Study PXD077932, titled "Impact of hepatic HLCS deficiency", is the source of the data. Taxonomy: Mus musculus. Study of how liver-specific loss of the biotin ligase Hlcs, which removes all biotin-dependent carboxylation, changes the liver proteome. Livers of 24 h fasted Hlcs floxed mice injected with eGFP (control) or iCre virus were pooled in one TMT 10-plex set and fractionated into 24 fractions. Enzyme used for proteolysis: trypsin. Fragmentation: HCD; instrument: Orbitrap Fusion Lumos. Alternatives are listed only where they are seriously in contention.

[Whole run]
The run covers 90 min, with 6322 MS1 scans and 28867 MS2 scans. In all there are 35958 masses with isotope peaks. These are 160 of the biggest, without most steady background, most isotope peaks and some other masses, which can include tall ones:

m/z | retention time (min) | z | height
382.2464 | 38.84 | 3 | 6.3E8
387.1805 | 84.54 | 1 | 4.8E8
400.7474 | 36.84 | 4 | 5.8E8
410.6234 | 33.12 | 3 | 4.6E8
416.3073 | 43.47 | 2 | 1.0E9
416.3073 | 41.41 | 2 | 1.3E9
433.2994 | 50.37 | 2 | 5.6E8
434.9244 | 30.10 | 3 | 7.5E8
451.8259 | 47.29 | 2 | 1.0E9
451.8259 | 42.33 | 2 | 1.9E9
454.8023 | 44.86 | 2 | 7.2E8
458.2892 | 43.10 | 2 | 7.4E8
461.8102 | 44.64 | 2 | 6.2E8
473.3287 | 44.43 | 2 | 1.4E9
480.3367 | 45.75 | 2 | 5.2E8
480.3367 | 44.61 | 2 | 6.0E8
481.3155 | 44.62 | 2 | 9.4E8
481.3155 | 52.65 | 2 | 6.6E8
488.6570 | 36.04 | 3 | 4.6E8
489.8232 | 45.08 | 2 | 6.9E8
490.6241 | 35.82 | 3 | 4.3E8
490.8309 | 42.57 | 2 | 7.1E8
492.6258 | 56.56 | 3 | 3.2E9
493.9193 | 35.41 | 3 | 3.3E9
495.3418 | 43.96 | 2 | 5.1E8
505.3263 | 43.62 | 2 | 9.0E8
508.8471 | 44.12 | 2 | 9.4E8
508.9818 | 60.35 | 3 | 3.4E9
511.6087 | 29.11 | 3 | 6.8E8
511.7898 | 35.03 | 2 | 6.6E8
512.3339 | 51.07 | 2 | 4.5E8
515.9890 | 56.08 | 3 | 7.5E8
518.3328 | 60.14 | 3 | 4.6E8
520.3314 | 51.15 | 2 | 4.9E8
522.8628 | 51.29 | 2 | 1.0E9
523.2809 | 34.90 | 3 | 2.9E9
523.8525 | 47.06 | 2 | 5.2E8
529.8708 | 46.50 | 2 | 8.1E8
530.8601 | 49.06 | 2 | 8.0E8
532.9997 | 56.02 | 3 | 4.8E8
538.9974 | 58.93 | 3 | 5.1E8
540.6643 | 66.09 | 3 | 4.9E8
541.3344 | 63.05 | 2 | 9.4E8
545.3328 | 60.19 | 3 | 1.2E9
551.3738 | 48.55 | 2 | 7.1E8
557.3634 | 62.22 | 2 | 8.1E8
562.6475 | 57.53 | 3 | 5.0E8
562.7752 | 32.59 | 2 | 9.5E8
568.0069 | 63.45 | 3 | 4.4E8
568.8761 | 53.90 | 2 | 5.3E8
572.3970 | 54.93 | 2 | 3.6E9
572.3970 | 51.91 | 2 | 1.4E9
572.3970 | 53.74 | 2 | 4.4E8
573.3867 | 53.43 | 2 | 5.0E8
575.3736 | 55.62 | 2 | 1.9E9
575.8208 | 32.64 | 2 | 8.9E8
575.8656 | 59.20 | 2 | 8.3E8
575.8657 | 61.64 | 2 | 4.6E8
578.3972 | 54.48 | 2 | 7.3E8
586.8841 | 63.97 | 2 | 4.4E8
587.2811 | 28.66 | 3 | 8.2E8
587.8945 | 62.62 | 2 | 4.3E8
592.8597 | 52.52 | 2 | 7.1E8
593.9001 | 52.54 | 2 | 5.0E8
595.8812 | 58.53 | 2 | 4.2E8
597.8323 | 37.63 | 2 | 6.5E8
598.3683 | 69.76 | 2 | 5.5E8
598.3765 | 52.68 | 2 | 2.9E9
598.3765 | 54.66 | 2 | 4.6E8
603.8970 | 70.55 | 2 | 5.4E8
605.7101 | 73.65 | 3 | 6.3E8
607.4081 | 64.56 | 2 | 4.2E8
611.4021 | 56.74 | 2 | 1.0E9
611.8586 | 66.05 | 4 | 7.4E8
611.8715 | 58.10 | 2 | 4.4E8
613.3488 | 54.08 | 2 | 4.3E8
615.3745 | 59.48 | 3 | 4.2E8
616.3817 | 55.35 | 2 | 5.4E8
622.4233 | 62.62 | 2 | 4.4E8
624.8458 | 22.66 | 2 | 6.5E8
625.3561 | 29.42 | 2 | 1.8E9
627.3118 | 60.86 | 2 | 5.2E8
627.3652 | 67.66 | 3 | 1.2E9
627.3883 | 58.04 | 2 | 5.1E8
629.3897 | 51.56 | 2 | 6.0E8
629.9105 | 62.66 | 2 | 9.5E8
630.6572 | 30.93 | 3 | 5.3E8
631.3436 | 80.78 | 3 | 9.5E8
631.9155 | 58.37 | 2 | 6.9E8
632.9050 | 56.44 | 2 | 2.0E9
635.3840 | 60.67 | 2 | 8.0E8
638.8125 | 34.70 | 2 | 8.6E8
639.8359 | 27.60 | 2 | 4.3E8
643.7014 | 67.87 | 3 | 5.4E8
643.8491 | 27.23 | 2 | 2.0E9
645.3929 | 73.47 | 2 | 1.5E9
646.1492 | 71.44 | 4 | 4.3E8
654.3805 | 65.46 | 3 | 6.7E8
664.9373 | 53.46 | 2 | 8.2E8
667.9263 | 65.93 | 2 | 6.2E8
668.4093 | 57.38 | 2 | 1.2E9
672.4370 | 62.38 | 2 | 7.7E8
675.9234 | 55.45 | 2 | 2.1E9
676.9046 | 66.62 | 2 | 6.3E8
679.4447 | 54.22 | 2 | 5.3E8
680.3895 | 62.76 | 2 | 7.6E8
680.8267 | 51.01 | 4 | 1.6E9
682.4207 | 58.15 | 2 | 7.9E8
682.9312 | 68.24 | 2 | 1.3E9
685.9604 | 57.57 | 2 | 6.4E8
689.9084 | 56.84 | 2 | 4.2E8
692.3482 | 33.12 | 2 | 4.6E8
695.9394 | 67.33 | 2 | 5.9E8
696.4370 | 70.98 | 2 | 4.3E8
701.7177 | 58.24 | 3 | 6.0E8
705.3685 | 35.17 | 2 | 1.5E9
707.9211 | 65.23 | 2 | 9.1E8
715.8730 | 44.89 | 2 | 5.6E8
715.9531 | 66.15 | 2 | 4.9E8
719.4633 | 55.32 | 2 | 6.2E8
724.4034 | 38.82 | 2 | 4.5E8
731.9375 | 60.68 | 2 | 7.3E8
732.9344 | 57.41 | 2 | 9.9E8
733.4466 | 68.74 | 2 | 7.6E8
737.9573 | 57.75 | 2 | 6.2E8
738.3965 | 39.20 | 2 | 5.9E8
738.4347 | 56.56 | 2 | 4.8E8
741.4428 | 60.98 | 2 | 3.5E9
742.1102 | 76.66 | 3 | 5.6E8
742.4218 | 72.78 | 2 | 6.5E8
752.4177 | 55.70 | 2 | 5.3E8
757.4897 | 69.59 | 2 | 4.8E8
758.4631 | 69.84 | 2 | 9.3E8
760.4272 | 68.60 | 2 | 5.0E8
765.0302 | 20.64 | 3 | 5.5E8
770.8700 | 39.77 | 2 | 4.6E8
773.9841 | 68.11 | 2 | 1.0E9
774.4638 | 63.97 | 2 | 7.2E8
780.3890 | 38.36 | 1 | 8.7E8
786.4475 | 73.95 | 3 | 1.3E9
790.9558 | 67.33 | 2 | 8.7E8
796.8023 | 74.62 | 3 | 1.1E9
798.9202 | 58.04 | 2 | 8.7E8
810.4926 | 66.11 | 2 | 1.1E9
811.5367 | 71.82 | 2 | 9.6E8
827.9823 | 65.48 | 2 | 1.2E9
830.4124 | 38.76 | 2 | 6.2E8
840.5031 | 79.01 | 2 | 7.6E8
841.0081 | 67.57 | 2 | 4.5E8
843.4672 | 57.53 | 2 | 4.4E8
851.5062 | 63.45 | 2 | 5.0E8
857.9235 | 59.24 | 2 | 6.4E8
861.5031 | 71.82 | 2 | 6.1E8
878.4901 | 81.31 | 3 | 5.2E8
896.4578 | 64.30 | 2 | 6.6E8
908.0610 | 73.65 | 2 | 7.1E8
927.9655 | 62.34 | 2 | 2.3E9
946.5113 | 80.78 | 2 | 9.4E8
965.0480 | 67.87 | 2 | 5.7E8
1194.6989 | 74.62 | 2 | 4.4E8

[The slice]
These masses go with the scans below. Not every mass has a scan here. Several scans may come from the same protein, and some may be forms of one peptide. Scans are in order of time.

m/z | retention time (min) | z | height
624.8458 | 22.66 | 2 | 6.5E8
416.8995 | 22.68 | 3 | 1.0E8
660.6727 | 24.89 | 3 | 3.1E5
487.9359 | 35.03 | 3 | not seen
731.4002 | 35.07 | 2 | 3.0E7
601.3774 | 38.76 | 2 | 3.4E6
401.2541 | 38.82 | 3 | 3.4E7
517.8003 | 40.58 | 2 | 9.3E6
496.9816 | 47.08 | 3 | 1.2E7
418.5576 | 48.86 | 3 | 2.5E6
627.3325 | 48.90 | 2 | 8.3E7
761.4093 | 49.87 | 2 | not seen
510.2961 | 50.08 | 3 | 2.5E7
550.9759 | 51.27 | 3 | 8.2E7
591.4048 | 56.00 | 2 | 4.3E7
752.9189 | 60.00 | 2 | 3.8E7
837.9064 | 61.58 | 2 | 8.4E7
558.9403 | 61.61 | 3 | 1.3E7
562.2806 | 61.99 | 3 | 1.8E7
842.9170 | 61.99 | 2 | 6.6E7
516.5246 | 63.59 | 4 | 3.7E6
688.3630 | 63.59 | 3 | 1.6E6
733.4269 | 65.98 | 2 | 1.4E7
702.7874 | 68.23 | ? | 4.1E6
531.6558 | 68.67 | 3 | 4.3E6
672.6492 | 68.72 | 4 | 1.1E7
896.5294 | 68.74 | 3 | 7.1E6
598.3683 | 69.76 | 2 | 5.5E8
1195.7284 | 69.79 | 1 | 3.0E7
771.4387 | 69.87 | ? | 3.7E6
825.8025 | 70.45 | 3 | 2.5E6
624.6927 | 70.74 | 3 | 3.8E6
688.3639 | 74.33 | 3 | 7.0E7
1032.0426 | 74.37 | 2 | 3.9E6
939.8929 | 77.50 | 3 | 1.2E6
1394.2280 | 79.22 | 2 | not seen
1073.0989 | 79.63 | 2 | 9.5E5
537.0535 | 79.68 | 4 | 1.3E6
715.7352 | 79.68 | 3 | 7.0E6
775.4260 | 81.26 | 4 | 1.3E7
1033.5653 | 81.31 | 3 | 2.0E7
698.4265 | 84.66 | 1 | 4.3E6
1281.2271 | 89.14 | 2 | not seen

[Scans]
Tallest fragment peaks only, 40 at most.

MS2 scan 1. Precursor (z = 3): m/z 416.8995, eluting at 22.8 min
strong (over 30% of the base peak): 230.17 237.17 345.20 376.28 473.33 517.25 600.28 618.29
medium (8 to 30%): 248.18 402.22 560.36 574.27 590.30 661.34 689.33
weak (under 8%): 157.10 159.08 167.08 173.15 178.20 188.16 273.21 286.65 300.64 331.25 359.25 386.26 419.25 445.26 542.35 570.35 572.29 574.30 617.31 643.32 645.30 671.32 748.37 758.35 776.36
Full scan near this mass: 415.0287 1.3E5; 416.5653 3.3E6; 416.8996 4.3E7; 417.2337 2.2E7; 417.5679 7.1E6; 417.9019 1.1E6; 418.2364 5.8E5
Ions assigned: 159.08 [internal AS]; 230.17 [whole tag]; 237.17 [y2++]; 345.20 [b1]; 359.25 [y1-NH3]; 376.28 [y1]; 402.22 [b2]; 473.33 [y2]; 517.25 [b3]; 542.35 [y3-H2O]; 560.36 [y3]; 590.30 [a4]; 600.28 [b4-H2O]; 618.29 [b4]; 661.34 [a5]; 671.32 [b5-H2O]; 689.33 [b5]; 748.37 [a6]; 758.35 [b6-H2O]; 776.36 [b6]
Interpretation: [TMT6plex]-N[Deamidated]GDTASPK[TMT6plex] - 0.99
Protein: Protein disulfide-isomerase (P4hb, P09103)

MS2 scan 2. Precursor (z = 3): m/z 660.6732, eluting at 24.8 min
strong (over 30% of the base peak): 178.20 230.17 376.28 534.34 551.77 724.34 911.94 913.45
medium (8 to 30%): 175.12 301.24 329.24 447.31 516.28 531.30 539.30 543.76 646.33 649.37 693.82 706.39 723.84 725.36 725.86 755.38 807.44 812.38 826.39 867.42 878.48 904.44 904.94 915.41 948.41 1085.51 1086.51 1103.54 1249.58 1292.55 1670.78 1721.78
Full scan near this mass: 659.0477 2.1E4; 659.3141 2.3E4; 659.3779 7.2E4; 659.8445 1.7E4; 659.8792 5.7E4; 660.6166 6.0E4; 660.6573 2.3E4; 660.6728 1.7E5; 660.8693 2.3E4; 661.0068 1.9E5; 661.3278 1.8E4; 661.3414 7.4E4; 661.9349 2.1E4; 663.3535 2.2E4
Ions assigned: 230.17 [whole tag]; 301.24 [a1]; 329.24 [b1]; 376.28 [y1]; 531.30 [b3]; 534.34 [y3]; 551.77 [b8++]; 649.37 [y4]; 706.39 [y5]; 723.84 [b12++]; 725.36 [y12++]; 725.86 [y12++ M+1]; 807.44 [y6]; 826.39 [y14++]; 878.48 [y7]; 1085.51 [b8-NH3]
Interpretation: [TMT6plex]-VSDREGNDATGDGTK[TMT6plex] - 0.99
Protein: Asparagine--tRNA ligase, cytoplasmic (Nars1, Q8BP47)

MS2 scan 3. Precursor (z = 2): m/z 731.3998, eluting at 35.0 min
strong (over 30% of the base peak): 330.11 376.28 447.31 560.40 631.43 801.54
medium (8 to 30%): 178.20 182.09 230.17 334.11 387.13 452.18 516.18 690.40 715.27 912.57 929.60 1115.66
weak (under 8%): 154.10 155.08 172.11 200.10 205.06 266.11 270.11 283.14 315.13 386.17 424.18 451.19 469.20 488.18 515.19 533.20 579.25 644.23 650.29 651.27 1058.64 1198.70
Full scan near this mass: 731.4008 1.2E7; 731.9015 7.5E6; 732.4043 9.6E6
Ions assigned: 172.11 [a2]; 182.09 [b2-H2O]; 200.10 [b2]; 205.06 [internal M[Oxidation]G]; 230.17 [whole tag]; 283.14 [b3-CH4SO]; 315.13 [internal GEQ]; 330.11 [b3-NH3]; 334.11 [internal M[Oxidation]GE]; 376.28 [y1]; 386.17 [internal GEQA]; 387.13 [b4-NH3]; 447.31 [y2]; 469.20 [b5-CH4SO]; 515.19 [b5-H2O]; 516.18 [b5-NH3]; 533.20 [b5]; 560.40 [y3]; 631.43 [y4]; 644.23 [b6-NH3]; 715.27 [b7-NH3]; 801.54 [y6]; 912.57 [y7-NH3]; 929.60 [y7]; 1058.64 [y8]; 1115.66 [y9]; 1198.70 [y10-CH4SO]
Interpretation: QAM[Oxidation]GEQAVALAK[TMT6plex] - 0.99
Protein: Propionyl-CoA carboxylase alpha chain, mitochondrial (Pcca, Q91ZA3)

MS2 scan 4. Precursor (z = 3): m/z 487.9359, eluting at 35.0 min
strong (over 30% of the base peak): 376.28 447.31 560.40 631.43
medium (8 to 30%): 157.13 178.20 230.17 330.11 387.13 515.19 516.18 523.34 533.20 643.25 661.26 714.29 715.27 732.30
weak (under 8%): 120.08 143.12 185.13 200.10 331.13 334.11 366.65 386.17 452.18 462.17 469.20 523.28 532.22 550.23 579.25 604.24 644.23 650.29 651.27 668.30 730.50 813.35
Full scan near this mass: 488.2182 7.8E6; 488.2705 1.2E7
Same neutral mass as scan 3, at another charge and at about the same time. The peaks in common include scan 3's b2, b5, y1, y2, y3 and y4.
Ions assigned: 157.13 [internal AL-CO]; 185.13 [internal AL]; 200.10 [b2]; 230.17 [whole tag]; 330.11 [b3-NH3]; 334.11 [internal M[Oxidation]GE]; 376.28 [y1]; 386.17 [internal GEQA]; 387.13 [b4-NH3]; 447.31 [y2]; 462.17 [internal M[Oxidation]GEQ]; 469.20 [b5-CH4SO]; 515.19 [b5-H2O]; 516.18 [b5-NH3]; 533.20 [b5]; 560.40 [y3]; 631.43 [y4]; 643.25 [b6-H2O]; 644.23 [b6-NH3]; 661.26 [b6]; 668.30 [b7-CH4SO]; 714.29 [b7-H2O]; 715.27 [b7-NH3]; 730.50 [y5]; 732.30 [b7]; 813.35 [b8-H2O]
Interpretation: QAM[Oxidation]GEQAVALAK[TMT6plex] - 0.99
Protein: Propionyl-CoA carboxylase alpha chain, mitochondrial (Pcca, Q91ZA3)

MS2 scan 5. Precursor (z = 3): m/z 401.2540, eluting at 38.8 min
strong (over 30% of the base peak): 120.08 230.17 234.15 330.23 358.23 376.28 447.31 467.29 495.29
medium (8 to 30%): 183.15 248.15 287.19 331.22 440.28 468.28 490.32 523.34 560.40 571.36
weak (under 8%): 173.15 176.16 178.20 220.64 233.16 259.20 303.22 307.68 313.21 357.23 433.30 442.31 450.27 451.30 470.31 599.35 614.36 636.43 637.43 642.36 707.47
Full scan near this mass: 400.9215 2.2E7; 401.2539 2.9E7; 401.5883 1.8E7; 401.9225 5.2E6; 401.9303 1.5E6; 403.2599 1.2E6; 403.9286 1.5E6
Ions assigned: 120.08 [F immonium]; 230.17 [whole tag]; 248.15 [b3++]; 259.20 [a1]; 287.19 [b1]; 330.23 [a2]; 358.23 [b2]; 376.28 [y1]; 447.31 [y2]; 467.29 [a3]; 495.29 [b3]; 560.40 [y3]; 614.36 [a4]; 642.36 [b4]; 707.47 [y4]
Interpretation: [TMT6plex]-GAHFLAK[TMT6plex] - 0.99
Protein: Dihydrofolate reductase (Dhfr, P00375)

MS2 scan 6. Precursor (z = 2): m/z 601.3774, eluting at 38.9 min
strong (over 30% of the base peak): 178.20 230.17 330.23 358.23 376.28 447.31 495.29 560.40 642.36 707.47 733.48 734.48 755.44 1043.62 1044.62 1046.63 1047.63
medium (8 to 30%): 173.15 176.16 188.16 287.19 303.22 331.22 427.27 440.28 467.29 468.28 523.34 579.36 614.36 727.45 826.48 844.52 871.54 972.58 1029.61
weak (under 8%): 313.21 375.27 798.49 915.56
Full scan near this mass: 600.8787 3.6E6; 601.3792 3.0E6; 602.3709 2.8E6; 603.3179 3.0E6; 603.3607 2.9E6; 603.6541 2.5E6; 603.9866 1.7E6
The same neutral mass as scan 5, at another charge and at about the same time. The peaks in common include scan 5's b1, b2, b3, b4, y1, y2, y3 and y4.
Ions assigned: 230.17 [whole tag]; 287.19 [b1]; 330.23 [a2]; 358.23 [b2]; 376.28 [y1]; 447.31 [y2]; 467.29 [a3]; 495.29 [b3]; 560.40 [y3]; 614.36 [a4]; 642.36 [b4]; 707.47 [y4]; 727.45 [a5]; 755.44 [b5]; 798.49 [a6]; 826.48 [b6]; 844.52 [y5]; 915.56 [y6]
Interpretation: [TMT6plex]-GAHFLAK[TMT6plex] - 0.99
Protein: Dihydrofolate reductase (Dhfr, P00375)

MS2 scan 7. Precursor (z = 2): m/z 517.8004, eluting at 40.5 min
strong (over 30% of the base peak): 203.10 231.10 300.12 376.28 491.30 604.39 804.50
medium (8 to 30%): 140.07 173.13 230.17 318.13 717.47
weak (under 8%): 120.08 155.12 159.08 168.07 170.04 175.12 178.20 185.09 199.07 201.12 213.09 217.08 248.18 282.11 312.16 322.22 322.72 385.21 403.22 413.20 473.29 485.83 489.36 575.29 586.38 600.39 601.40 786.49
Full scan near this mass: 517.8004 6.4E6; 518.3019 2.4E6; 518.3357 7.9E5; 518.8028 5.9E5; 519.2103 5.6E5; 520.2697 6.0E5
Ions assigned: 173.13 [internal SI-CO]; 199.07 [internal ES-H2O]; 201.12 [internal SI]; 203.10 [a2]; 213.09 [b2-H2O]; 217.08 [internal ES]; 230.17 [whole tag]; 231.10 [b2]; 300.12 [b3-H2O]; 318.13 [b3]; 376.28 [y1]; 413.20 [b4-H2O]; 473.29 [y2-H2O]; 491.30 [y2]; 586.38 [y3-H2O]; 604.39 [y3]; 717.47 [y4]; 786.49 [y5-H2O]; 804.50 [y5]
Interpretation: TESILDK[TMT6plex] - 0.99
Protein: Ataxin-2-like protein (Atxn2l, Q7TQH0)

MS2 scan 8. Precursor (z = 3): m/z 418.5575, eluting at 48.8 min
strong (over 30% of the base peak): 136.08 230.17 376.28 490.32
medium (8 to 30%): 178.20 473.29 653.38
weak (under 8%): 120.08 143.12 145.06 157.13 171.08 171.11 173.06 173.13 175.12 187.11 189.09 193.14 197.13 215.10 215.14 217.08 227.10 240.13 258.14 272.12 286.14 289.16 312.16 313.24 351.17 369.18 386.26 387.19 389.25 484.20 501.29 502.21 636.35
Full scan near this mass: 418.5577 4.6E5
Ions assigned: 136.08 [Y immonium]; 143.12 [internal GL-CO]; 145.06 [a2]; 171.11 [internal GL]; 173.06 [b2]; 187.11 [internal DV-CO]; 189.09 [internal TD-CO]; 197.13 [internal LT-H2O]; 215.10 [internal DV]; 215.14 [internal LT]; 217.08 [internal TD]; 230.17 [whole tag]; 258.14 [a3]; 286.14 [b3]; 369.18 [b4-H2O]; 376.28 [y1]; 387.19 [b4]; 473.29 [y2-NH3]; 484.20 [b5-H2O]; 490.32 [y2]; 502.21 [b5]; 636.35 [y3-NH3]; 653.38 [y3]
Interpretation: DGLTDVYNK[TMT6plex] - 0.99
Protein: Acetyl-CoA acetyltransferase, mitochondrial (Acat1, Q8QZT1)

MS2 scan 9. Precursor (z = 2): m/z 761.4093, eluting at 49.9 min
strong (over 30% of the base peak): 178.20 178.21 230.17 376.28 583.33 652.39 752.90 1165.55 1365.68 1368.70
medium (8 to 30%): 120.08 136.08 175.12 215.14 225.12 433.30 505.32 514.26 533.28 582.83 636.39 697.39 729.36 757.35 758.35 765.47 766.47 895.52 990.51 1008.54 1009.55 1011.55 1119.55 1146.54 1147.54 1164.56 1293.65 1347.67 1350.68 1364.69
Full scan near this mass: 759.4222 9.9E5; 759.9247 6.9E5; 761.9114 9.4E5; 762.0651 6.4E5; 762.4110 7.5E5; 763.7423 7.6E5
Ions assigned: 120.08 [F immonium]; 215.14 [a2]; 225.12 [b2-H2O]; 230.17 [whole tag]; 376.28 [y1]; 505.32 [y2]; 514.26 [b4]; 582.83 [y7++]; 652.39 [y3]; 729.36 [a6]; 757.35 [b6]; 765.47 [y4]; 1146.54 [b9]
Interpretation: ELDRNELFEK[TMT6plex] - 0.99
Protein: Dynamin-like GTPase OPA1, mitochondrial (Opa1, P58281)

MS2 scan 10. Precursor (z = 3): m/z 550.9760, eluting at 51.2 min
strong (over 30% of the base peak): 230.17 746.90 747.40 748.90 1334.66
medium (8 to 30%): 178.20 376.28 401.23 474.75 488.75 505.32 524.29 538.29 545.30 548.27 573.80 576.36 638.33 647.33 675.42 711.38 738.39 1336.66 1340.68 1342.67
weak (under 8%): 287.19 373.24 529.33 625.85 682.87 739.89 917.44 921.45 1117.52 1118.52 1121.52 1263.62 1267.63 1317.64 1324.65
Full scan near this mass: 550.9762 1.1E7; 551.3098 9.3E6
Ions assigned: nothing assigned
Interpretation: no reliable match

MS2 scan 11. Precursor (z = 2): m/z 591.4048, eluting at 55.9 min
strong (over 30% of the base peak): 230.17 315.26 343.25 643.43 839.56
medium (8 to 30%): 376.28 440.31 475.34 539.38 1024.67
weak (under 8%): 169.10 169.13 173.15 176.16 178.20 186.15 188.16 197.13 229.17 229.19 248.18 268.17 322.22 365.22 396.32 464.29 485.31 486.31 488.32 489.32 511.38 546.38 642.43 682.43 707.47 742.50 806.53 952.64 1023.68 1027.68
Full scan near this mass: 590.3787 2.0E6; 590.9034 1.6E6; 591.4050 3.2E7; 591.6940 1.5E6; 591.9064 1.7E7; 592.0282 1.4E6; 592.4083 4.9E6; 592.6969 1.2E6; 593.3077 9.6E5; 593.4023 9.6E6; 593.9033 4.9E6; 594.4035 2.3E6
Ions assigned: 169.10 [internal PA]; 169.13 [internal PV-CO]; 197.13 [internal PV]; 230.17 [whole tag]; 268.17 [internal VPA]; 315.26 [a1]; 322.22 [y4++]; 343.25 [b1]; 365.22 [internal PVPA]; 376.28 [y1]; 440.31 [b2]; 464.29 [internal PVPAV]; 475.34 [y2]; 511.38 [a3]; 539.38 [b3]; 546.38 [y3]; 643.43 [y4]; 707.47 [b5]; 742.50 [y5]; 806.53 [b6]; 839.56 [y6]
Interpretation: [TMT6plex]-LPVPAVK[TMT6plex] - 0.99
Protein: Carnitine O-palmitoyltransferase 1, liver isoform (Cpt1a, P97742)

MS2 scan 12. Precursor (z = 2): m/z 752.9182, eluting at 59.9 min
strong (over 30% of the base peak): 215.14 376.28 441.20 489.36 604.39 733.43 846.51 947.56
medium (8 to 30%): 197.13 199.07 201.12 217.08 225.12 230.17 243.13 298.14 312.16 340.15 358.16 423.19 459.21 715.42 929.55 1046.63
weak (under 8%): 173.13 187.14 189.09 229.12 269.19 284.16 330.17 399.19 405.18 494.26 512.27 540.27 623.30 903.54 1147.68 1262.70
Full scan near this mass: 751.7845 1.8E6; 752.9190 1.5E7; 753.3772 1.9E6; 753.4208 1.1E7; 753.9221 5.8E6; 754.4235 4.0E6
Ions assigned: 173.13 [internal TV-CO]; 189.09 [internal DT-CO]; 199.07 [internal DT-H2O]; 201.12 [internal TV]; 215.14 [a2]; 217.08 [internal DT]; 225.12 [b2-H2O]; 229.12 [internal LD]; 230.17 [whole tag]; 243.13 [b2]; 330.17 [a3]; 340.15 [b3-H2O]; 358.16 [b3]; 376.28 [y1]; 441.20 [b4-H2O]; 459.21 [b4]; 489.36 [y2]; 540.27 [b5-H2O]; 604.39 [y3]; 715.42 [y4-H2O]; 733.43 [y4]; 846.51 [y5]; 929.55 [y6-H2O]; 947.56 [y6]; 1046.63 [y7]; 1147.68 [y8]; 1262.70 [y9]
Interpretation: ELDTVTLEDIK[TMT6plex] - 0.99
Protein: 26S proteasome non-ATPase regulatory subunit 3 (Psmd3, P14685)

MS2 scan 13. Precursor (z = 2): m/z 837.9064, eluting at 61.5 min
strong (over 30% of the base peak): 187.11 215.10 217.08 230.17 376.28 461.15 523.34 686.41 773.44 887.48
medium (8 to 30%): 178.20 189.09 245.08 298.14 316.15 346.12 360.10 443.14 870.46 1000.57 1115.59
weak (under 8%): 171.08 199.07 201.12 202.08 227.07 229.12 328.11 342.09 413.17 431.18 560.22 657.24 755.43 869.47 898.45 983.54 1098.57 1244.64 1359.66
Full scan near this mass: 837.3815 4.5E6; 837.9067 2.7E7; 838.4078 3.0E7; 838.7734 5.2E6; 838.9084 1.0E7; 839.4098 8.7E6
Ions assigned: 187.11 [a2]; 189.09 [internal TD-CO]; 199.07 [internal TD-H2O]; 201.12 [internal VT]; 202.08 [internal NS]; 215.10 [b2]; 217.08 [internal TD]; 227.07 [internal DE-H2O]; 229.12 [internal DL]; 230.17 [whole tag]; 245.08 [internal DE]; 298.14 [b3-H2O]; 316.15 [b3]; 328.11 [internal TDE-H2O]; 342.09 [internal DED-H2O]; 346.12 [internal TDE]; 360.10 [internal DED]; 376.28 [y1]; 413.17 [b4-H2O]; 431.18 [b4]; 461.15 [internal TDED]; 523.34 [y2]; 560.22 [b5]; 657.24 [b6-H2O]; 686.41 [y3]; 755.43 [y4-H2O]; 773.44 [y4]; 869.47 [y5-H2O]; 870.46 [y5-NH3]; 887.48 [y5]; 983.54 [y6-NH3]; 1000.57 [y6]; 1098.57 [y7-NH3]; 1115.59 [y7]; 1244.64 [y8]; 1359.66 [y9]
Interpretation: DVTDEDLNSYFK[TMT6plex] - 0.99
Protein: 3-hydroxyisobutyryl-CoA hydrolase, mitochondrial (Hibch, Q8QZS1)

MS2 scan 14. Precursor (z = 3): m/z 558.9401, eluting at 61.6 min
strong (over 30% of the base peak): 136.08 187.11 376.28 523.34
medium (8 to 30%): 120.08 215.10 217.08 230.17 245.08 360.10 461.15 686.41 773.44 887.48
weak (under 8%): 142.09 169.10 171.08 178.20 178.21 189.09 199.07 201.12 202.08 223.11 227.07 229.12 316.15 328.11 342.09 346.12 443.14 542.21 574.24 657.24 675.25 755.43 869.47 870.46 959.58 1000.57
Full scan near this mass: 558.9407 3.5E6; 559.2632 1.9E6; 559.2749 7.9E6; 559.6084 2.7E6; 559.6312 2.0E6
Same neutral mass as scan 13, in a different charge state and at about the same time. The peaks in common include scan 13's b2, b3, y1, y2, y3, y4, y5 and y6.
Ions assigned: 120.08 [F immonium]; 136.08 [Y immonium]; 187.11 [a2]; 189.09 [internal TD-CO]; 199.07 [internal TD-H2O]; 201.12 [internal VT]; 202.08 [internal NS]; 215.10 [b2]; 217.08 [internal TD]; 227.07 [internal DE-H2O]; 229.12 [internal DL]; 230.17 [whole tag]; 245.08 [internal DE]; 316.15 [b3]; 328.11 [internal TDE-H2O]; 342.09 [internal DED-H2O]; 346.12 [internal TDE]; 360.10 [internal DED]; 376.28 [y1]; 461.15 [internal TDED]; 523.34 [y2]; 542.21 [b5-H2O]; 657.24 [b6-H2O]; 675.25 [b6]; 686.41 [y3]; 755.43 [y4-H2O]; 773.44 [y4]; 869.47 [y5-H2O]; 870.46 [y5-NH3]; 887.48 [y5]; 1000.57 [y6]
Interpretation: DVTDEDLNSYFK[TMT6plex] - 0.99
Protein: 3-hydroxyisobutyryl-CoA hydrolase, mitochondrial (Hibch, Q8QZS1)

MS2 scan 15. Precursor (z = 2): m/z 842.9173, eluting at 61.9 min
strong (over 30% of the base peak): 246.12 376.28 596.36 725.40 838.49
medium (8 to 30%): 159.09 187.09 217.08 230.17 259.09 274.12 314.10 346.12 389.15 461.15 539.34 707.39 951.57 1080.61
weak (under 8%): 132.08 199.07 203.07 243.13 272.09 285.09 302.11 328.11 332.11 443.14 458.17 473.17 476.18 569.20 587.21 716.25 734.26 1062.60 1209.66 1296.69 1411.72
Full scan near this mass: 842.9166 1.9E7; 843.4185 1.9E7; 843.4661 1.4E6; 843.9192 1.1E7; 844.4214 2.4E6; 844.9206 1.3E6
Ions assigned: 159.09 [W immonium]; 199.07 [internal SE-H2O]; 203.07 [internal DS]; 217.08 [internal SE]; 230.17 [whole tag]; 243.13 [internal EI]; 246.12 [a2]; 259.09 [internal EE]; 274.12 [b2]; 302.11 [internal WD]; 314.10 [internal DSE-H2O]; 328.11 [internal SEE-H2O]; 332.11 [internal DSE]; 346.12 [internal SEE]; 376.28 [y1]; 389.15 [b3]; 458.17 [b4-H2O]; 461.15 [internal DSEE]; 476.18 [b4]; 539.34 [y2]; 587.21 [b5-H2O]; 596.36 [y3]; 707.39 [y4-H2O]; 716.25 [b6-H2O]; 725.40 [y4]; 734.26 [b6]; 838.49 [y5]; 951.57 [y6]; 1062.60 [y7-H2O]; 1080.61 [y7]; 1209.66 [y8]; 1296.69 [y9]; 1411.72 [y10]
Interpretation: SWDSEEILEGYK[TMT6plex] - 0.99
Protein: Asparagine--tRNA ligase, cytoplasmic (Nars1, Q8BP47)

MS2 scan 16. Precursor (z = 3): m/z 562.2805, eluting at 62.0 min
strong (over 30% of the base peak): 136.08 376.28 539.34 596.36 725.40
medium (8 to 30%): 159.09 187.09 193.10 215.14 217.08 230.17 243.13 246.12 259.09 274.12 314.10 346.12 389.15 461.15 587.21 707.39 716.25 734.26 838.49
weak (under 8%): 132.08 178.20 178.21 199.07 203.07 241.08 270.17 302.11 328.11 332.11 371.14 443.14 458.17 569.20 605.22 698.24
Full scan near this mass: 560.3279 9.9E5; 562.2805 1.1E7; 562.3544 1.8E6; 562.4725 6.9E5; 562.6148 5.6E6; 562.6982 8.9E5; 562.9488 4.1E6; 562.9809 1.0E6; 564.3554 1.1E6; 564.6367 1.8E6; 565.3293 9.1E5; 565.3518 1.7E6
The same neutral mass as scan 15, at another charge and at about the same time. Shared peaks include scan 15's b2, b3, b6, y1, y2, y3, y4 and y5.
Ions assigned: 136.08 [Y immonium]; 159.09 [W immonium]; 199.07 [internal SE-H2O]; 203.07 [internal DS]; 215.14 [internal EI-CO]; 217.08 [internal SE]; 230.17 [whole tag]; 241.08 [internal EE-H2O]; 243.13 [internal EI]; 246.12 [a2]; 259.09 [internal EE]; 270.17 [y2++]; 274.12 [b2]; 302.11 [internal WD]; 314.10 [internal DSE-H2O]; 328.11 [internal SEE-H2O]; 332.11 [internal DSE]; 346.12 [internal SEE]; 371.14 [b3-H2O]; 376.28 [y1]; 389.15 [b3]; 458.17 [b4-H2O]; 461.15 [internal DSEE]; 539.34 [y2]; 587.21 [b5-H2O]; 596.36 [y3]; 605.22 [b5]; 707.39 [y4-H2O]; 716.25 [b6-H2O]; 725.40 [y4]; 734.26 [b6]; 838.49 [y5]
Interpretation: SWDSEEILEGYK[TMT6plex] - 0.99
Protein: Asparagine--tRNA ligase, cytoplasmic (Nars1, Q8BP47)

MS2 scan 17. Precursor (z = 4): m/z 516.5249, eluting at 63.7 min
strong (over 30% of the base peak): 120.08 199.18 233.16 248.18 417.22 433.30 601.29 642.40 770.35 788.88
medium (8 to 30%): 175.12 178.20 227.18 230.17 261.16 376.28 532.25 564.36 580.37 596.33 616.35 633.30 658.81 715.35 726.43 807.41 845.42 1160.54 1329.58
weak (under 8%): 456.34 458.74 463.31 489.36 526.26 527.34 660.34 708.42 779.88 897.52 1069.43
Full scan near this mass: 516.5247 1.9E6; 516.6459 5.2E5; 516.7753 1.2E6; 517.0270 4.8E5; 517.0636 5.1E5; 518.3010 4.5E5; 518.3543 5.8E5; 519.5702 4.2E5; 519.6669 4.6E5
Ions assigned: 120.08 [F immonium]; 175.12 [y1]; 230.17 [whole tag]; 417.22 [y3]; 456.34 [b2]; 532.25 [y4]; 633.30 [y5]; 770.35 [y6]; 1069.43 [y9-H2O]; 1329.58 [y11-H2O]
Interpretation: [TMT6plex]-ILFIFIDSDHTDNQR - 0.90
Protein: Protein disulfide-isomerase (P4hb, P09103)
Apparently also in the isolation window: [TMT6plex]-LLADPTGAFGK[TMT6plex] (3+, m/z 516.64): 376.28 [y1]; 433.30 [y2]; 580.37 [y3]; 642.40 [b4]; 708.42 [y5]; 897.52 [b7]

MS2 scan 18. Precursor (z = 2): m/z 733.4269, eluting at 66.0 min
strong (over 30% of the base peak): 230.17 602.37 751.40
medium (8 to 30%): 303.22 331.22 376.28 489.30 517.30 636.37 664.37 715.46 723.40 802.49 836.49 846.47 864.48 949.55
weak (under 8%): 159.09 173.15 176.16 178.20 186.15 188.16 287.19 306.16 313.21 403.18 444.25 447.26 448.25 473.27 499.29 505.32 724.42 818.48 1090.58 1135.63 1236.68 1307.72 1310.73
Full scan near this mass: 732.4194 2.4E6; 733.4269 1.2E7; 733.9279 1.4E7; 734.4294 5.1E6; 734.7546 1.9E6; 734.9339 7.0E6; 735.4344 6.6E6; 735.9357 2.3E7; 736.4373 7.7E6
Ions assigned: 159.09 [W immonium]; 230.17 [whole tag]; 303.22 [a1]; 331.22 [b1]; 376.28 [y1]; 489.30 [a2]; 499.29 [b2-H2O]; 505.32 [y2]; 517.30 [b2]; 602.37 [y3]; 636.37 [a3]; 664.37 [b3]; 715.46 [y4]; 723.40 [a4]; 724.42 [precursor-H2O++]; 751.40 [b4]; 802.49 [y5]; 836.49 [a5]; 846.47 [b5-H2O]; 864.48 [b5]; 949.55 [y6]; 1090.58 [b7]; 1135.63 [y7]
Interpretation: [TMT6plex]-TWFSIPEK[TMT6plex] - 0.99
Protein: Dihydrofolate reductase (Dhfr, P00375)

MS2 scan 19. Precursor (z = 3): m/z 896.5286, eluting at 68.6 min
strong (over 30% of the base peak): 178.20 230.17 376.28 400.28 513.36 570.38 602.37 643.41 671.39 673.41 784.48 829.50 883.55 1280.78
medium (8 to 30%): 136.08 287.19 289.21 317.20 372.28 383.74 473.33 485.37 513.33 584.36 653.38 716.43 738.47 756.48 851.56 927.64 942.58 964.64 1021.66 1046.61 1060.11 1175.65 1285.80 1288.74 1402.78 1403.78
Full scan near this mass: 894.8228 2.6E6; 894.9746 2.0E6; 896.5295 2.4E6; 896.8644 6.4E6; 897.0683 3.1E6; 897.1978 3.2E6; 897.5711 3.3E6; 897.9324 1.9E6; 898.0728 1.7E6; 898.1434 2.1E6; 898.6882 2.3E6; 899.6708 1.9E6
Ions assigned: 136.08 [Y immonium]; 230.17 [whole tag]; 289.21 [a1]; 317.20 [b1]; 376.28 [y1]; 473.33 [y2]; 513.33 [b3]; 570.38 [y3]; 584.36 [b4]; 643.41 [y7++]; 653.38 [b5-H2O]; 671.39 [b5]; 716.43 [internal PNFK[TMT6plex]]; 756.48 [a6]; 784.48 [b6]; 883.55 [b7]; 927.64 [y4]; 1046.61 [b8]; 1175.65 [b9]; 1285.80 [y7]; 1288.74 [b10]; 1402.78 [b11]; 1403.78 [b11 M+1]
Interpretation: [TMT6plex]-SPVASIVYELNPNFK[TMT6plex]PPK[TMT6plex] - 0.99
Protein: Asparagine--tRNA ligase, cytoplasmic (Nars1, Q8BP47)

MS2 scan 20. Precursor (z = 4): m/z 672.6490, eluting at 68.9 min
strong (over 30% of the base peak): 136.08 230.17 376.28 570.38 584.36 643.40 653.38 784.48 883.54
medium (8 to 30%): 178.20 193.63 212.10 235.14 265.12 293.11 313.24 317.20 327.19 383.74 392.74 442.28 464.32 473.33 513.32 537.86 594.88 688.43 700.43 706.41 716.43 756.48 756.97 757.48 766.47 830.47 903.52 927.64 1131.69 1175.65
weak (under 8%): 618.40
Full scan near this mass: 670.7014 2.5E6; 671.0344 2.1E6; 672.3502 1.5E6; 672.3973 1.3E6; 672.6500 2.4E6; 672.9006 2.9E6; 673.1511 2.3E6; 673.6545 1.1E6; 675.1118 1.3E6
Same neutral mass as scan 19, at another charge and at about the same time. Recurring here: that scan's b6, b7, b9, y1, y2, y3, y4 and y7++.
Ions assigned: 136.08 [Y immonium]; 212.10 [internal NP]; 230.17 [whole tag]; 265.12 [internal YE-CO]; 293.11 [internal YE]; 317.20 [b1]; 376.28 [y1]; 464.32 [y4++]; 473.33 [y2]; 513.32 [b3]; 537.86 [y5++]; 570.38 [y3]; 584.36 [b4]; 594.88 [y6++]; 643.40 [y7++]; 653.38 [b5-H2O]; 700.43 [y8++]; 716.43 [internal PNFK[TMT6plex]]; 756.48 [a6]; 756.97 [y9++]; 766.47 [b6-H2O]; 784.48 [b6]; 883.54 [b7]; 927.64 [y4]; 1175.65 [b9]
Interpretation: [TMT6plex]-SPVASIVYELNPNFK[TMT6plex]PPK[TMT6plex] - 0.99
Protein: Asparagine--tRNA ligase, cytoplasmic (Nars1, Q8BP47)

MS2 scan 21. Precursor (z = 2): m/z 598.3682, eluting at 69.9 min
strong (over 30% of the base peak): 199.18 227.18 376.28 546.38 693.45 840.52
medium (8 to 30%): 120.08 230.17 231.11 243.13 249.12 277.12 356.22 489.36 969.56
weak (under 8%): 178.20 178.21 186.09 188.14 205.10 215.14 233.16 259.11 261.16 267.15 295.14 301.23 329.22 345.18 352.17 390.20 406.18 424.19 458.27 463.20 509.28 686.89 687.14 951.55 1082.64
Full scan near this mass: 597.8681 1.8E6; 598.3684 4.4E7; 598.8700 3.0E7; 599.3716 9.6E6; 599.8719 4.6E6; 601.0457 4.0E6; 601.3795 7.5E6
Ions assigned: 120.08 [F immonium]; 199.18 [a2]; 205.10 [internal FG]; 215.14 [internal LE-CO]; 227.18 [b2]; 230.17 [whole tag]; 243.13 [internal LE]; 249.12 [internal EF-CO]; 259.11 [internal EF-H2O]; 267.15 [internal FF-CO]; 277.12 [internal EF]; 295.14 [internal FF]; 352.17 [internal FFG]; 356.22 [b3]; 376.28 [y1]; 390.20 [internal LEF]; 406.18 [internal EFF-H2O]; 424.19 [internal EFF]; 489.36 [y2]; 546.38 [y3]; 693.45 [y4]; 840.52 [y5]; 951.55 [y6-H2O]; 969.56 [y6]; 1082.64 [y7]
Interpretation: ILEFFGLK[TMT6plex] - 0.99
Protein: Protein disulfide-isomerase (P4hb, P09103)

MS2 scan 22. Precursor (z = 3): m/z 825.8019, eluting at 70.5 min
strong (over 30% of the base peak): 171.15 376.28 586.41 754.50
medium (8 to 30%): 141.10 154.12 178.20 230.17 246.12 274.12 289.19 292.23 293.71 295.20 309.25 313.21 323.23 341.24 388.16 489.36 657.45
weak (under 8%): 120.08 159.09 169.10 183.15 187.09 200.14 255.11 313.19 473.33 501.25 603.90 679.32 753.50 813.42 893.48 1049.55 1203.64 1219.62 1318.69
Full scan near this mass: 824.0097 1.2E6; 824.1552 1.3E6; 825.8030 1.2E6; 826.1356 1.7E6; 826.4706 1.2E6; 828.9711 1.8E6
Ions assigned: 141.10 [internal PA-CO]; 159.09 [W immonium]; 169.10 [internal PA]; 230.17 [whole tag]; 246.12 [a2]; 274.12 [b2]; 293.71 [y3++]; 313.19 [internal IQA]; 376.28 [y1]; 388.16 [b3]; 489.36 [y2]; 501.25 [b4]; 586.41 [y3]; 657.45 [y4]; 754.50 [y5]; 813.42 [b7]; 1049.55 [b9]; 1219.62 [b11-H2O]; 1318.69 [b12-H2O]
Interpretation: SWNIQALVHSTVGQSLPAPLK[TMT6plex] - 0.99
Protein: Glucokinase regulatory protein (Gckr, Q91X44)

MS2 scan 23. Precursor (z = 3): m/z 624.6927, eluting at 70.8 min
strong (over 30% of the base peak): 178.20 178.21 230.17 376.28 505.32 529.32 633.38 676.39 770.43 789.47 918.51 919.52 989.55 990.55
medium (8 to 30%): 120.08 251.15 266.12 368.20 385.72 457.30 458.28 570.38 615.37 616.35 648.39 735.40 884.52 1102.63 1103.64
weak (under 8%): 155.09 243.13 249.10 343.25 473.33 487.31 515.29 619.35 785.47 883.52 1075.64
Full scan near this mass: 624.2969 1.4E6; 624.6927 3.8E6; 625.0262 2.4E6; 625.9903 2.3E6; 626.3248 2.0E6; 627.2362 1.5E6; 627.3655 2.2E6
Ions assigned: 120.08 [F immonium]; 230.17 [whole tag]; 243.13 [internal IE]; 251.15 [internal LH]; 266.12 [internal HQ]; 343.25 [b1]; 376.28 [y1]; 385.72 [y4++]; 458.28 [b2]; 487.31 [y2-H2O]; 505.32 [y2]; 529.32 [b3]; 615.37 [y3-H2O]; 616.35 [y3-NH3]; 633.38 [y3]; 648.39 [a4]; 676.39 [b4]; 770.43 [y4]; 789.47 [b5]; 883.52 [y5]; 918.51 [b6]; 919.52 [b6 M+1]; 989.55 [b7]; 990.55 [b7 M+1]; 1102.63 [b8]; 1103.64 [b8 M+1]
Interpretation: [TMT6plex]-LDAFIEALHQEK[TMT6plex] - 0.99
Protein: Dynamin-like GTPase OPA1, mitochondrial (Opa1, P58281)

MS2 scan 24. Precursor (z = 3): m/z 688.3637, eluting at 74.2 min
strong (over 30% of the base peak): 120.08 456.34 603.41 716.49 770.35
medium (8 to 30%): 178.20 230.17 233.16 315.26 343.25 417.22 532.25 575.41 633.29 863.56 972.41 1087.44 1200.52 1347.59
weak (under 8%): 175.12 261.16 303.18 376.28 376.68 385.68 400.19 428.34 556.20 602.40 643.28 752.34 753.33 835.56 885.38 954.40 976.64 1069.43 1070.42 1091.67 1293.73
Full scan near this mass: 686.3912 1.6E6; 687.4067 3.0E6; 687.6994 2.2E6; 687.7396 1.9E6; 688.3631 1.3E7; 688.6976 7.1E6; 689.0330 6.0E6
Same neutral mass as scan 17, at another charge, but 10 min later. Recurring here: scan 17's b2, y1, y3, y4, y5 and y6.
Ions assigned: 120.08 [F immonium]; 175.12 [y1]; 230.17 [whole tag]; 233.16 [internal LF-CO]; 261.16 [internal LF]; 303.18 [y2]; 315.26 [a1]; 343.25 [b1]; 376.68 [y6-H2O++]; 385.68 [y6++]; 400.19 [y3-NH3]; 417.22 [y3]; 428.34 [a2]; 456.34 [b2]; 532.25 [y4]; 575.41 [a3]; 603.41 [b3]; 633.29 [y5]; 716.49 [b4]; 752.34 [y6-H2O]; 753.33 [y6-NH3]; 770.35 [y6]; 835.56 [a5]; 863.56 [b5]; 885.38 [y7]; 954.40 [y8-H2O]; 972.41 [y8]; 976.64 [b6]; 1069.43 [y9-H2O]; 1070.42 [y9-NH3]; 1087.44 [y9]; 1091.67 [b7]; 1200.52 [y10]; 1293.73 [b9]; 1347.59 [y11]
Interpretation: [TMT6plex]-ILFIFIDSDHTDNQR - 0.99
Protein: Protein disulfide-isomerase (P4hb, P09103)

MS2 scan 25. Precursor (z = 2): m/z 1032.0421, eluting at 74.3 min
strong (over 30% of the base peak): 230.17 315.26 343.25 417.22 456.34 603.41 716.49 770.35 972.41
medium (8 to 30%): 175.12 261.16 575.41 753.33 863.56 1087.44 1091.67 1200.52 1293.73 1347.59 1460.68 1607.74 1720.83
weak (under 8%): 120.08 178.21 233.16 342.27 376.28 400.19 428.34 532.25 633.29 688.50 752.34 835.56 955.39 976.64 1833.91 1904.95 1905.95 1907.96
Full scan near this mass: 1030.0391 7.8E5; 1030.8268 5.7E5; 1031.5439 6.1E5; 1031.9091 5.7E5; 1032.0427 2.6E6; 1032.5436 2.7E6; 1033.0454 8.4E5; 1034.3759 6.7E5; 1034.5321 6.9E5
Same neutral mass as scan 24, in a different charge state and at about the same time. Shared peaks include scan 24's y3, y4, y5, y6, y8, y9, y10 and y11.
Ions assigned: 120.08 [F immonium]; 175.12 [y1]; 230.17 [whole tag]; 233.16 [internal LF-CO]; 261.16 [internal LF]; 315.26 [a1]; 343.25 [b1]; 400.19 [y3-NH3]; 417.22 [y3]; 428.34 [a2]; 456.34 [b2]; 532.25 [y4]; 575.41 [a3]; 603.41 [b3]; 633.29 [y5]; 688.50 [a4]; 716.49 [b4]; 752.34 [y6-H2O]; 753.33 [y6-NH3]; 770.35 [y6]; 835.56 [a5]; 863.56 [b5]; 955.39 [y8-NH3]; 972.41 [y8]; 976.64 [b6]; 1087.44 [y9]; 1091.67 [b7]; 1200.52 [y10]; 1293.73 [b9]; 1347.59 [y11]; 1460.68 [y12]; 1607.74 [y13]; 1720.83 [y14]
Interpretation: [TMT6plex]-ILFIFIDSDHTDNQR - 0.99
Protein: Protein disulfide-isomerase (P4hb, P09103)

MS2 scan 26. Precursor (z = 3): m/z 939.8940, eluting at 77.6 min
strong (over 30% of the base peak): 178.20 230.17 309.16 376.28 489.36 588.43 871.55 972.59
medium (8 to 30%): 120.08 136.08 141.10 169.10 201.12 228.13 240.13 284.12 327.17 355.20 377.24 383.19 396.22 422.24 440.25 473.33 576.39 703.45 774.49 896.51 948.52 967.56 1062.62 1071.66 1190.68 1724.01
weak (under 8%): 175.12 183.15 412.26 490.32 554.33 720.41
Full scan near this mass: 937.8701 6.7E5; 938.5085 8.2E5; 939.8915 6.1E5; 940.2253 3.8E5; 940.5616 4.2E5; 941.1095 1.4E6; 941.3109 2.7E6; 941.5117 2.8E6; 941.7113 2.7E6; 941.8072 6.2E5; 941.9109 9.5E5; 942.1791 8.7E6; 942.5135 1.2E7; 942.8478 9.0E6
Ions assigned: 141.10 [internal PA-CO]; 169.10 [internal PA]; 201.12 [internal SL]; 228.13 [internal IN]; 230.17 [whole tag]; 240.13 [internal PAA]; 284.12 [internal PAD]; 327.17 [internal PAAS]; 376.28 [y1]; 383.19 [internal PADV]; 440.25 [internal PAASL]; 489.36 [y2]; 554.33 [b6]; 588.43 [y3]; 703.45 [y4]; 774.49 [y5]; 871.55 [y6]; 896.51 [b10]; 967.56 [b11]; 972.59 [y7]; 1071.66 [y8]; 1190.68 [b14-H2O]
Interpretation: VGGINLLTAGALAGVPAASLVTPADVIK[TMT6plex] - 0.90
Protein: Electrogenic aspartate/glutamate antiporter SLC25A12, mitochondrial (Slc25a12, Q8BH59)

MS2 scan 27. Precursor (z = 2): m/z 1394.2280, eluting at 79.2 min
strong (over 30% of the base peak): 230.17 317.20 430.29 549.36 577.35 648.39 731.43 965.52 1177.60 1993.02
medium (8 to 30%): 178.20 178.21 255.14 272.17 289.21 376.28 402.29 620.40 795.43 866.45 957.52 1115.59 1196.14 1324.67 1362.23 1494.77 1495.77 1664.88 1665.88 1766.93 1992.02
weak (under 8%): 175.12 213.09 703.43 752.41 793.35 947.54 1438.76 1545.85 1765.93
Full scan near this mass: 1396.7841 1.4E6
Ions assigned: 175.12 [y1]; 213.09 [internal PD]; 230.17 [whole tag]; 255.14 [y2-NH3]; 272.17 [y2]; 289.21 [a1]; 317.20 [b1]; 402.29 [a2]; 430.29 [b2]; 549.36 [a3]; 577.35 [b3]; 620.40 [a4]; 648.39 [b4]; 731.43 [b5-CH4SO]; 752.41 [y6]; 795.43 [b5]; 866.45 [y8]; 957.52 [b7-CH4SO]; 965.52 [y9]; 1115.59 [b9-CH4SO]; 1177.60 [y11]; 1324.67 [y12]; 1494.77 [y14]; 1495.77 [y14 M+1]; 1545.85 [b13-CH4SO]; 1664.88 [y16]; 1665.88 [y16 M+1]; 1765.93 [y17]; 1766.93 [y17 M+1]; 1992.02 [y19]; 1993.02 [y19 M+1]
Interpretation: [TMT6plex]-SLFAM[Oxidation]PETGIGLFPDVGGGYFLPR isolated at M+1 - 0.99
Protein: 3-hydroxyisobutyryl-CoA hydrolase, mitochondrial (Hibch, Q8QZS1)

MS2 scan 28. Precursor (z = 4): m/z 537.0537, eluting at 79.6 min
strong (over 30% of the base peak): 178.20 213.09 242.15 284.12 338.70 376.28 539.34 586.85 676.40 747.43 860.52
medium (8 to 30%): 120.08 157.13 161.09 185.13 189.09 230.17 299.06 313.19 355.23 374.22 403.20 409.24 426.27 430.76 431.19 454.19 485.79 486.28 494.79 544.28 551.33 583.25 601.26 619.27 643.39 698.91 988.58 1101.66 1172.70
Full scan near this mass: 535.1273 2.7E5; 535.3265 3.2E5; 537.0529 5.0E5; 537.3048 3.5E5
Ions assigned: 120.08 [F immonium]; 157.13 [internal LA-CO]; 161.09 [a2]; 185.13 [internal LA]; 189.09 [b2]; 213.09 [internal PD]; 230.17 [whole tag]; 242.15 [internal IQ]; 284.12 [internal PDA]; 313.19 [internal QLA]; 338.70 [y3++]; 355.23 [internal IQL]; 374.22 [y4++]; 376.28 [y1]; 426.27 [internal IQLA]; 430.76 [y5++]; 431.19 [internal PDAF]; 454.19 [b5-H2O]; 486.28 [y6-NH3++]; 494.79 [y6++]; 539.34 [y2]; 544.28 [internal PDAFI]; 551.33 [y7++]; 586.85 [y8++]; 601.26 [b6-H2O]; 619.27 [b6]; 643.39 [y9++]; 676.40 [y3]; 698.91 [y10-NH3++]; 747.43 [y4]; 860.52 [y5]; 988.58 [y6]; 1101.66 [y7]; 1172.70 [y8]
Interpretation: TSPDAFIQLALQLAHYK[TMT6plex] - 0.99
Protein: Carnitine O-palmitoyltransferase 1, liver isoform (Cpt1a, P97742)

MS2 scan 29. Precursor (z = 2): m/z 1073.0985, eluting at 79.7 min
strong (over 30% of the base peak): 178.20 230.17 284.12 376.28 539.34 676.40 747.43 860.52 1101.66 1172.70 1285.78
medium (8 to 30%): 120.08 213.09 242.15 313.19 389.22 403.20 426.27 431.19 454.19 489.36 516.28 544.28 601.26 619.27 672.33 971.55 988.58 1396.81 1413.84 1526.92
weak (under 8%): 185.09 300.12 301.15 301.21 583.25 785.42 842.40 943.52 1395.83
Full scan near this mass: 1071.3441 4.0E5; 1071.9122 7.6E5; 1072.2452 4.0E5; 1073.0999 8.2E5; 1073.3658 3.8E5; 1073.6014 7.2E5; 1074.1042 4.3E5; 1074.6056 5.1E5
Same neutral mass as scan 28, at another charge and at about the same time. The peaks in common include scan 28's y1, y2, y3, y4, y5, y6, y7 and y8.
Ions assigned: 120.08 [F immonium]; 185.09 [internal SP]; 213.09 [internal PD]; 230.17 [whole tag]; 242.15 [internal IQ]; 284.12 [internal PDA]; 300.12 [internal SPD]; 313.19 [internal QLA]; 376.28 [y1]; 389.22 [internal FIQ]; 426.27 [internal IQLA]; 431.19 [internal PDAF]; 454.19 [b5-H2O]; 539.34 [y2]; 544.28 [internal PDAFI]; 601.26 [b6-H2O]; 619.27 [b6]; 672.33 [internal PDAFIQ]; 676.40 [y3]; 747.43 [y4]; 842.40 [b8-H2O]; 860.52 [y5]; 971.55 [y6-NH3]; 988.58 [y6]; 1101.66 [y7]; 1172.70 [y8]; 1285.78 [y9]; 1396.81 [y10-NH3]; 1413.84 [y10]; 1526.92 [y11]
Interpretation: TSPDAFIQLALQLAHYK[TMT6plex] - 0.99
Protein: Carnitine O-palmitoyltransferase 1, liver isoform (Cpt1a, P97742)

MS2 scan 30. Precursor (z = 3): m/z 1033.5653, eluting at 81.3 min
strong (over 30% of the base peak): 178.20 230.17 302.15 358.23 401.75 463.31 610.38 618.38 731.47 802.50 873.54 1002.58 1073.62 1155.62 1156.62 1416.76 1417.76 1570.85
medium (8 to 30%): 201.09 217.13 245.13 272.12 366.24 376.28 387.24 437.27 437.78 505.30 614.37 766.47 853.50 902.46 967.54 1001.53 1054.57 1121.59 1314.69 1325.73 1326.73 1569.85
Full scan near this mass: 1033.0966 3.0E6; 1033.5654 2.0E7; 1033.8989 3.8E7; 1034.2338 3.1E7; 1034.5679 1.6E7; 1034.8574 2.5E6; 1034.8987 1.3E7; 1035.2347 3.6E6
Ions assigned: 201.09 [internal AE]; 217.13 [internal PF-CO]; 230.17 [whole tag]; 245.13 [internal PF]; 272.12 [internal AAE]; 302.15 [internal PFG]; 358.23 [b1]; 376.28 [y1]; 463.31 [y2]; 505.30 [b2]; 610.38 [y3]; 618.38 [b3]; 731.47 [b4]; 766.47 [y5]; 802.50 [b5]; 853.50 [y6]; 873.54 [b6]; 967.54 [y7]; 1002.58 [b7]; 1054.57 [y8]; 1073.62 [b8]; 1155.62 [y9]; 1156.62 [y9 M+1]; 1325.73 [y11]; 1326.73 [y11 M+1]; 1416.76 [b11]; 1417.76 [b11 M+1]; 1569.85 [y13]; 1570.85 [y13 M+1]
Interpretation: [TMT6plex]-QFLLAAEAIDDIPFGITSNSGVFSK[TMT6plex] - 0.99
Protein: Protein disulfide-isomerase (P4hb, P09103)

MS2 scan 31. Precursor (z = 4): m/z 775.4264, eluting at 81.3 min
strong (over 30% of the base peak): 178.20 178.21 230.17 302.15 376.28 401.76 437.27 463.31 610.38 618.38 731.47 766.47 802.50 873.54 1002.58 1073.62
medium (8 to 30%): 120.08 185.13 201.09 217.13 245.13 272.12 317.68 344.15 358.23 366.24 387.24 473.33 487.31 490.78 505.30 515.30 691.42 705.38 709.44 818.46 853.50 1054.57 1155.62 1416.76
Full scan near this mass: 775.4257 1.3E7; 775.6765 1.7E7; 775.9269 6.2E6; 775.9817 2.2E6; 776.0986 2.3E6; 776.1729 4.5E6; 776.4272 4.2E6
Same neutral mass as scan 30, in a different charge state and at about the same time. The peaks in common include that scan's b11, y1, y2, y3, y5, y6, y8 and y9.
Ions assigned: 120.08 [F immonium]; 185.13 [internal LA]; 201.09 [internal AE]; 217.13 [internal PF-CO]; 230.17 [whole tag]; 245.13 [internal PF]; 272.12 [internal AAE]; 302.15 [internal PFG]; 344.15 [internal IDD]; 358.23 [b1]; 376.28 [y1]; 463.31 [y2]; 505.30 [b2]; 610.38 [y3]; 618.38 [b3]; 709.44 [y4]; 731.47 [b4]; 766.47 [y5]; 802.50 [b5]; 853.50 [y6]; 873.54 [b6]; 1002.58 [b7]; 1054.57 [y8]; 1073.62 [b8]; 1155.62 [y9]; 1416.76 [b11]
Interpretation: [TMT6plex]-QFLLAAEAIDDIPFGITSNSGVFSK[TMT6plex] - 0.99
Protein: Protein disulfide-isomerase (P4hb, P09103)

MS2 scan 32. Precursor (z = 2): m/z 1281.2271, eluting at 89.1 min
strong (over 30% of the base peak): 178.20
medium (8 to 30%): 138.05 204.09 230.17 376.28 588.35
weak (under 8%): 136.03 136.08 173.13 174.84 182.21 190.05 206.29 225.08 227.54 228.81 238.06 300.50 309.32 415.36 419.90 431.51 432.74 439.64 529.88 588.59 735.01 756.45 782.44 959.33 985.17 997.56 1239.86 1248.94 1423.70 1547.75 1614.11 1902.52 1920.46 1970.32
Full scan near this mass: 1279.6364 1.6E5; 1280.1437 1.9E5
Ions assigned: nothing assigned
Interpretation: unidentified

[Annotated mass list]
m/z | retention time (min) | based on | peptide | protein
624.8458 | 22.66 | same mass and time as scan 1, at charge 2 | [TMT6plex]-N[Deamidated]GDTASPK[TMT6plex] | P4hb
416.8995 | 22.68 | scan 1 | [TMT6plex]-N[Deamidated]GDTASPK[TMT6plex] | P4hb
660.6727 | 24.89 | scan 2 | [TMT6plex]-VSDREGNDATGDGTK[TMT6plex] | Nars1
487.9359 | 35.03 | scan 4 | QAM[Oxidation]GEQAVALAK[TMT6plex] | Pcca
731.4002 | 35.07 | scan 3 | QAM[Oxidation]GEQAVALAK[TMT6plex] | Pcca
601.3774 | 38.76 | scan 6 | [TMT6plex]-GAHFLAK[TMT6plex] | Dhfr
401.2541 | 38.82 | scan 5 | [TMT6plex]-GAHFLAK[TMT6plex] | Dhfr
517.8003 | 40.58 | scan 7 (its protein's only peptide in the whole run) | TESILDK[TMT6plex] | Atxn2l (rests on one peptide)
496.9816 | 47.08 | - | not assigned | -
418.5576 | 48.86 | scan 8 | DGLTDVYNK[TMT6plex] | Acat1
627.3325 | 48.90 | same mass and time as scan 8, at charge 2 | DGLTDVYNK[TMT6plex] | Acat1
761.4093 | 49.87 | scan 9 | ELDRNELFEK[TMT6plex] | Opa1
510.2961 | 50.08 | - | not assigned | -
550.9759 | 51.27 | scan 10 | not assigned | -
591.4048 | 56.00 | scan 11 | [TMT6plex]-LPVPAVK[TMT6plex] | Cpt1a
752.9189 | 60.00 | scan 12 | ELDTVTLEDIK[TMT6plex] | Psmd3
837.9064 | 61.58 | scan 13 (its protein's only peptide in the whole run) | DVTDEDLNSYFK[TMT6plex] | Hibch (rests on one peptide)
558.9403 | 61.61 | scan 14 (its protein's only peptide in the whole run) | DVTDEDLNSYFK[TMT6plex] | Hibch (rests on one peptide)
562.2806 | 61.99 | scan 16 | SWDSEEILEGYK[TMT6plex] | Nars1
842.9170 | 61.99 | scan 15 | SWDSEEILEGYK[TMT6plex] | Nars1
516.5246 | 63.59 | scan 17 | [TMT6plex]-ILFIFIDSDHTDNQR | P4hb
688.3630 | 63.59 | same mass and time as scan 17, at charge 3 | [TMT6plex]-ILFIFIDSDHTDNQR | P4hb
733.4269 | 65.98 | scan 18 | [TMT6plex]-TWFSIPEK[TMT6plex] | Dhfr
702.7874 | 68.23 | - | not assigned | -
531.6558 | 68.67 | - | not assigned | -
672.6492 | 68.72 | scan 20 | [TMT6plex]-SPVASIVYELNPNFK[TMT6plex]PPK[TMT6plex] | Nars1
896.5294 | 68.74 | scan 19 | [TMT6plex]-SPVASIVYELNPNFK[TMT6plex]PPK[TMT6plex] | Nars1
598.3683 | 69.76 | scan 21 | ILEFFGLK[TMT6plex] | P4hb
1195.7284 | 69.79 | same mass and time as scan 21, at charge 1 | ILEFFGLK[TMT6plex] | P4hb
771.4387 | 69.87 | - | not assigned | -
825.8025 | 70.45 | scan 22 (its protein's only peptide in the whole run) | SWNIQALVHSTVGQSLPAPLK[TMT6plex] | Gckr (rests on one peptide)
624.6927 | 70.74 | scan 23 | [TMT6plex]-LDAFIEALHQEK[TMT6plex] | Opa1
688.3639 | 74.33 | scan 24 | [TMT6plex]-ILFIFIDSDHTDNQR | P4hb
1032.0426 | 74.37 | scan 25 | [TMT6plex]-ILFIFIDSDHTDNQR | P4hb
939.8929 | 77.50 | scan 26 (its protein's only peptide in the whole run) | VGGINLLTAGALAGVPAASLVTPADVIK[TMT6plex] | Slc25a12 (rests on one peptide)
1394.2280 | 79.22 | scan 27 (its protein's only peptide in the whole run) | [TMT6plex]-SLFAM[Oxidation]PETGIGLFPDVGGGYFLPR isolated at M+1 | Hibch (rests on one peptide)
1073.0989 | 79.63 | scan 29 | TSPDAFIQLALQLAHYK[TMT6plex] | Cpt1a
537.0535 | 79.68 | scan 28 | TSPDAFIQLALQLAHYK[TMT6plex] | Cpt1a
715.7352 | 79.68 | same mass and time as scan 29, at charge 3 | TSPDAFIQLALQLAHYK[TMT6plex] | Cpt1a
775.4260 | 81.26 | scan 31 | [TMT6plex]-QFLLAAEAIDDIPFGITSNSGVFSK[TMT6plex] | P4hb
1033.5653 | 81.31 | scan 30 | [TMT6plex]-QFLLAAEAIDDIPFGITSNSGVFSK[TMT6plex] | P4hb
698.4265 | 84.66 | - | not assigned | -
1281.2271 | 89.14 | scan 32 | not assigned | -

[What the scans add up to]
- Scans 1, 17, 21, 24, 25, 30 and 31: 4 peptides of Protein disulfide-isomerase (P4hb, P09103). These scans cover residues 109-116, 173-197 and 288-310 of its 509 residues.
- Scans 2, 15, 16, 19 and 20: 3 peptides of Asparagine--tRNA ligase, cytoplasmic (Nars1, Q8BP47). These scans cover residues 19-33, 379-396 and 490-501 of its 559 residues.
- Scans 5, 6 and 18: 2 peptides of Dihydrofolate reductase (Dhfr, P00375). These scans cover residues 57-64 and 86-92 of its 187 residues.
- Scans 9 and 23: 2 peptides of Dynamin-like GTPase OPA1, mitochondrial (Opa1, P58281). These scans cover residues 587-596 and 949-960 of its 960 residues.
- Scans 11, 28 and 29: 2 peptides of Carnitine O-palmitoyltransferase 1, liver isoform (Cpt1a, P97742). These scans cover residues 174-180 and 564-580 of its 773 residues.
- Scans 13, 14 and 27: 2 peptides of 3-hydroxyisobutyryl-CoA hydrolase, mitochondrial (Hibch, Q8QZS1). These scans cover residues 162-185 and 365-376 of its 385 residues.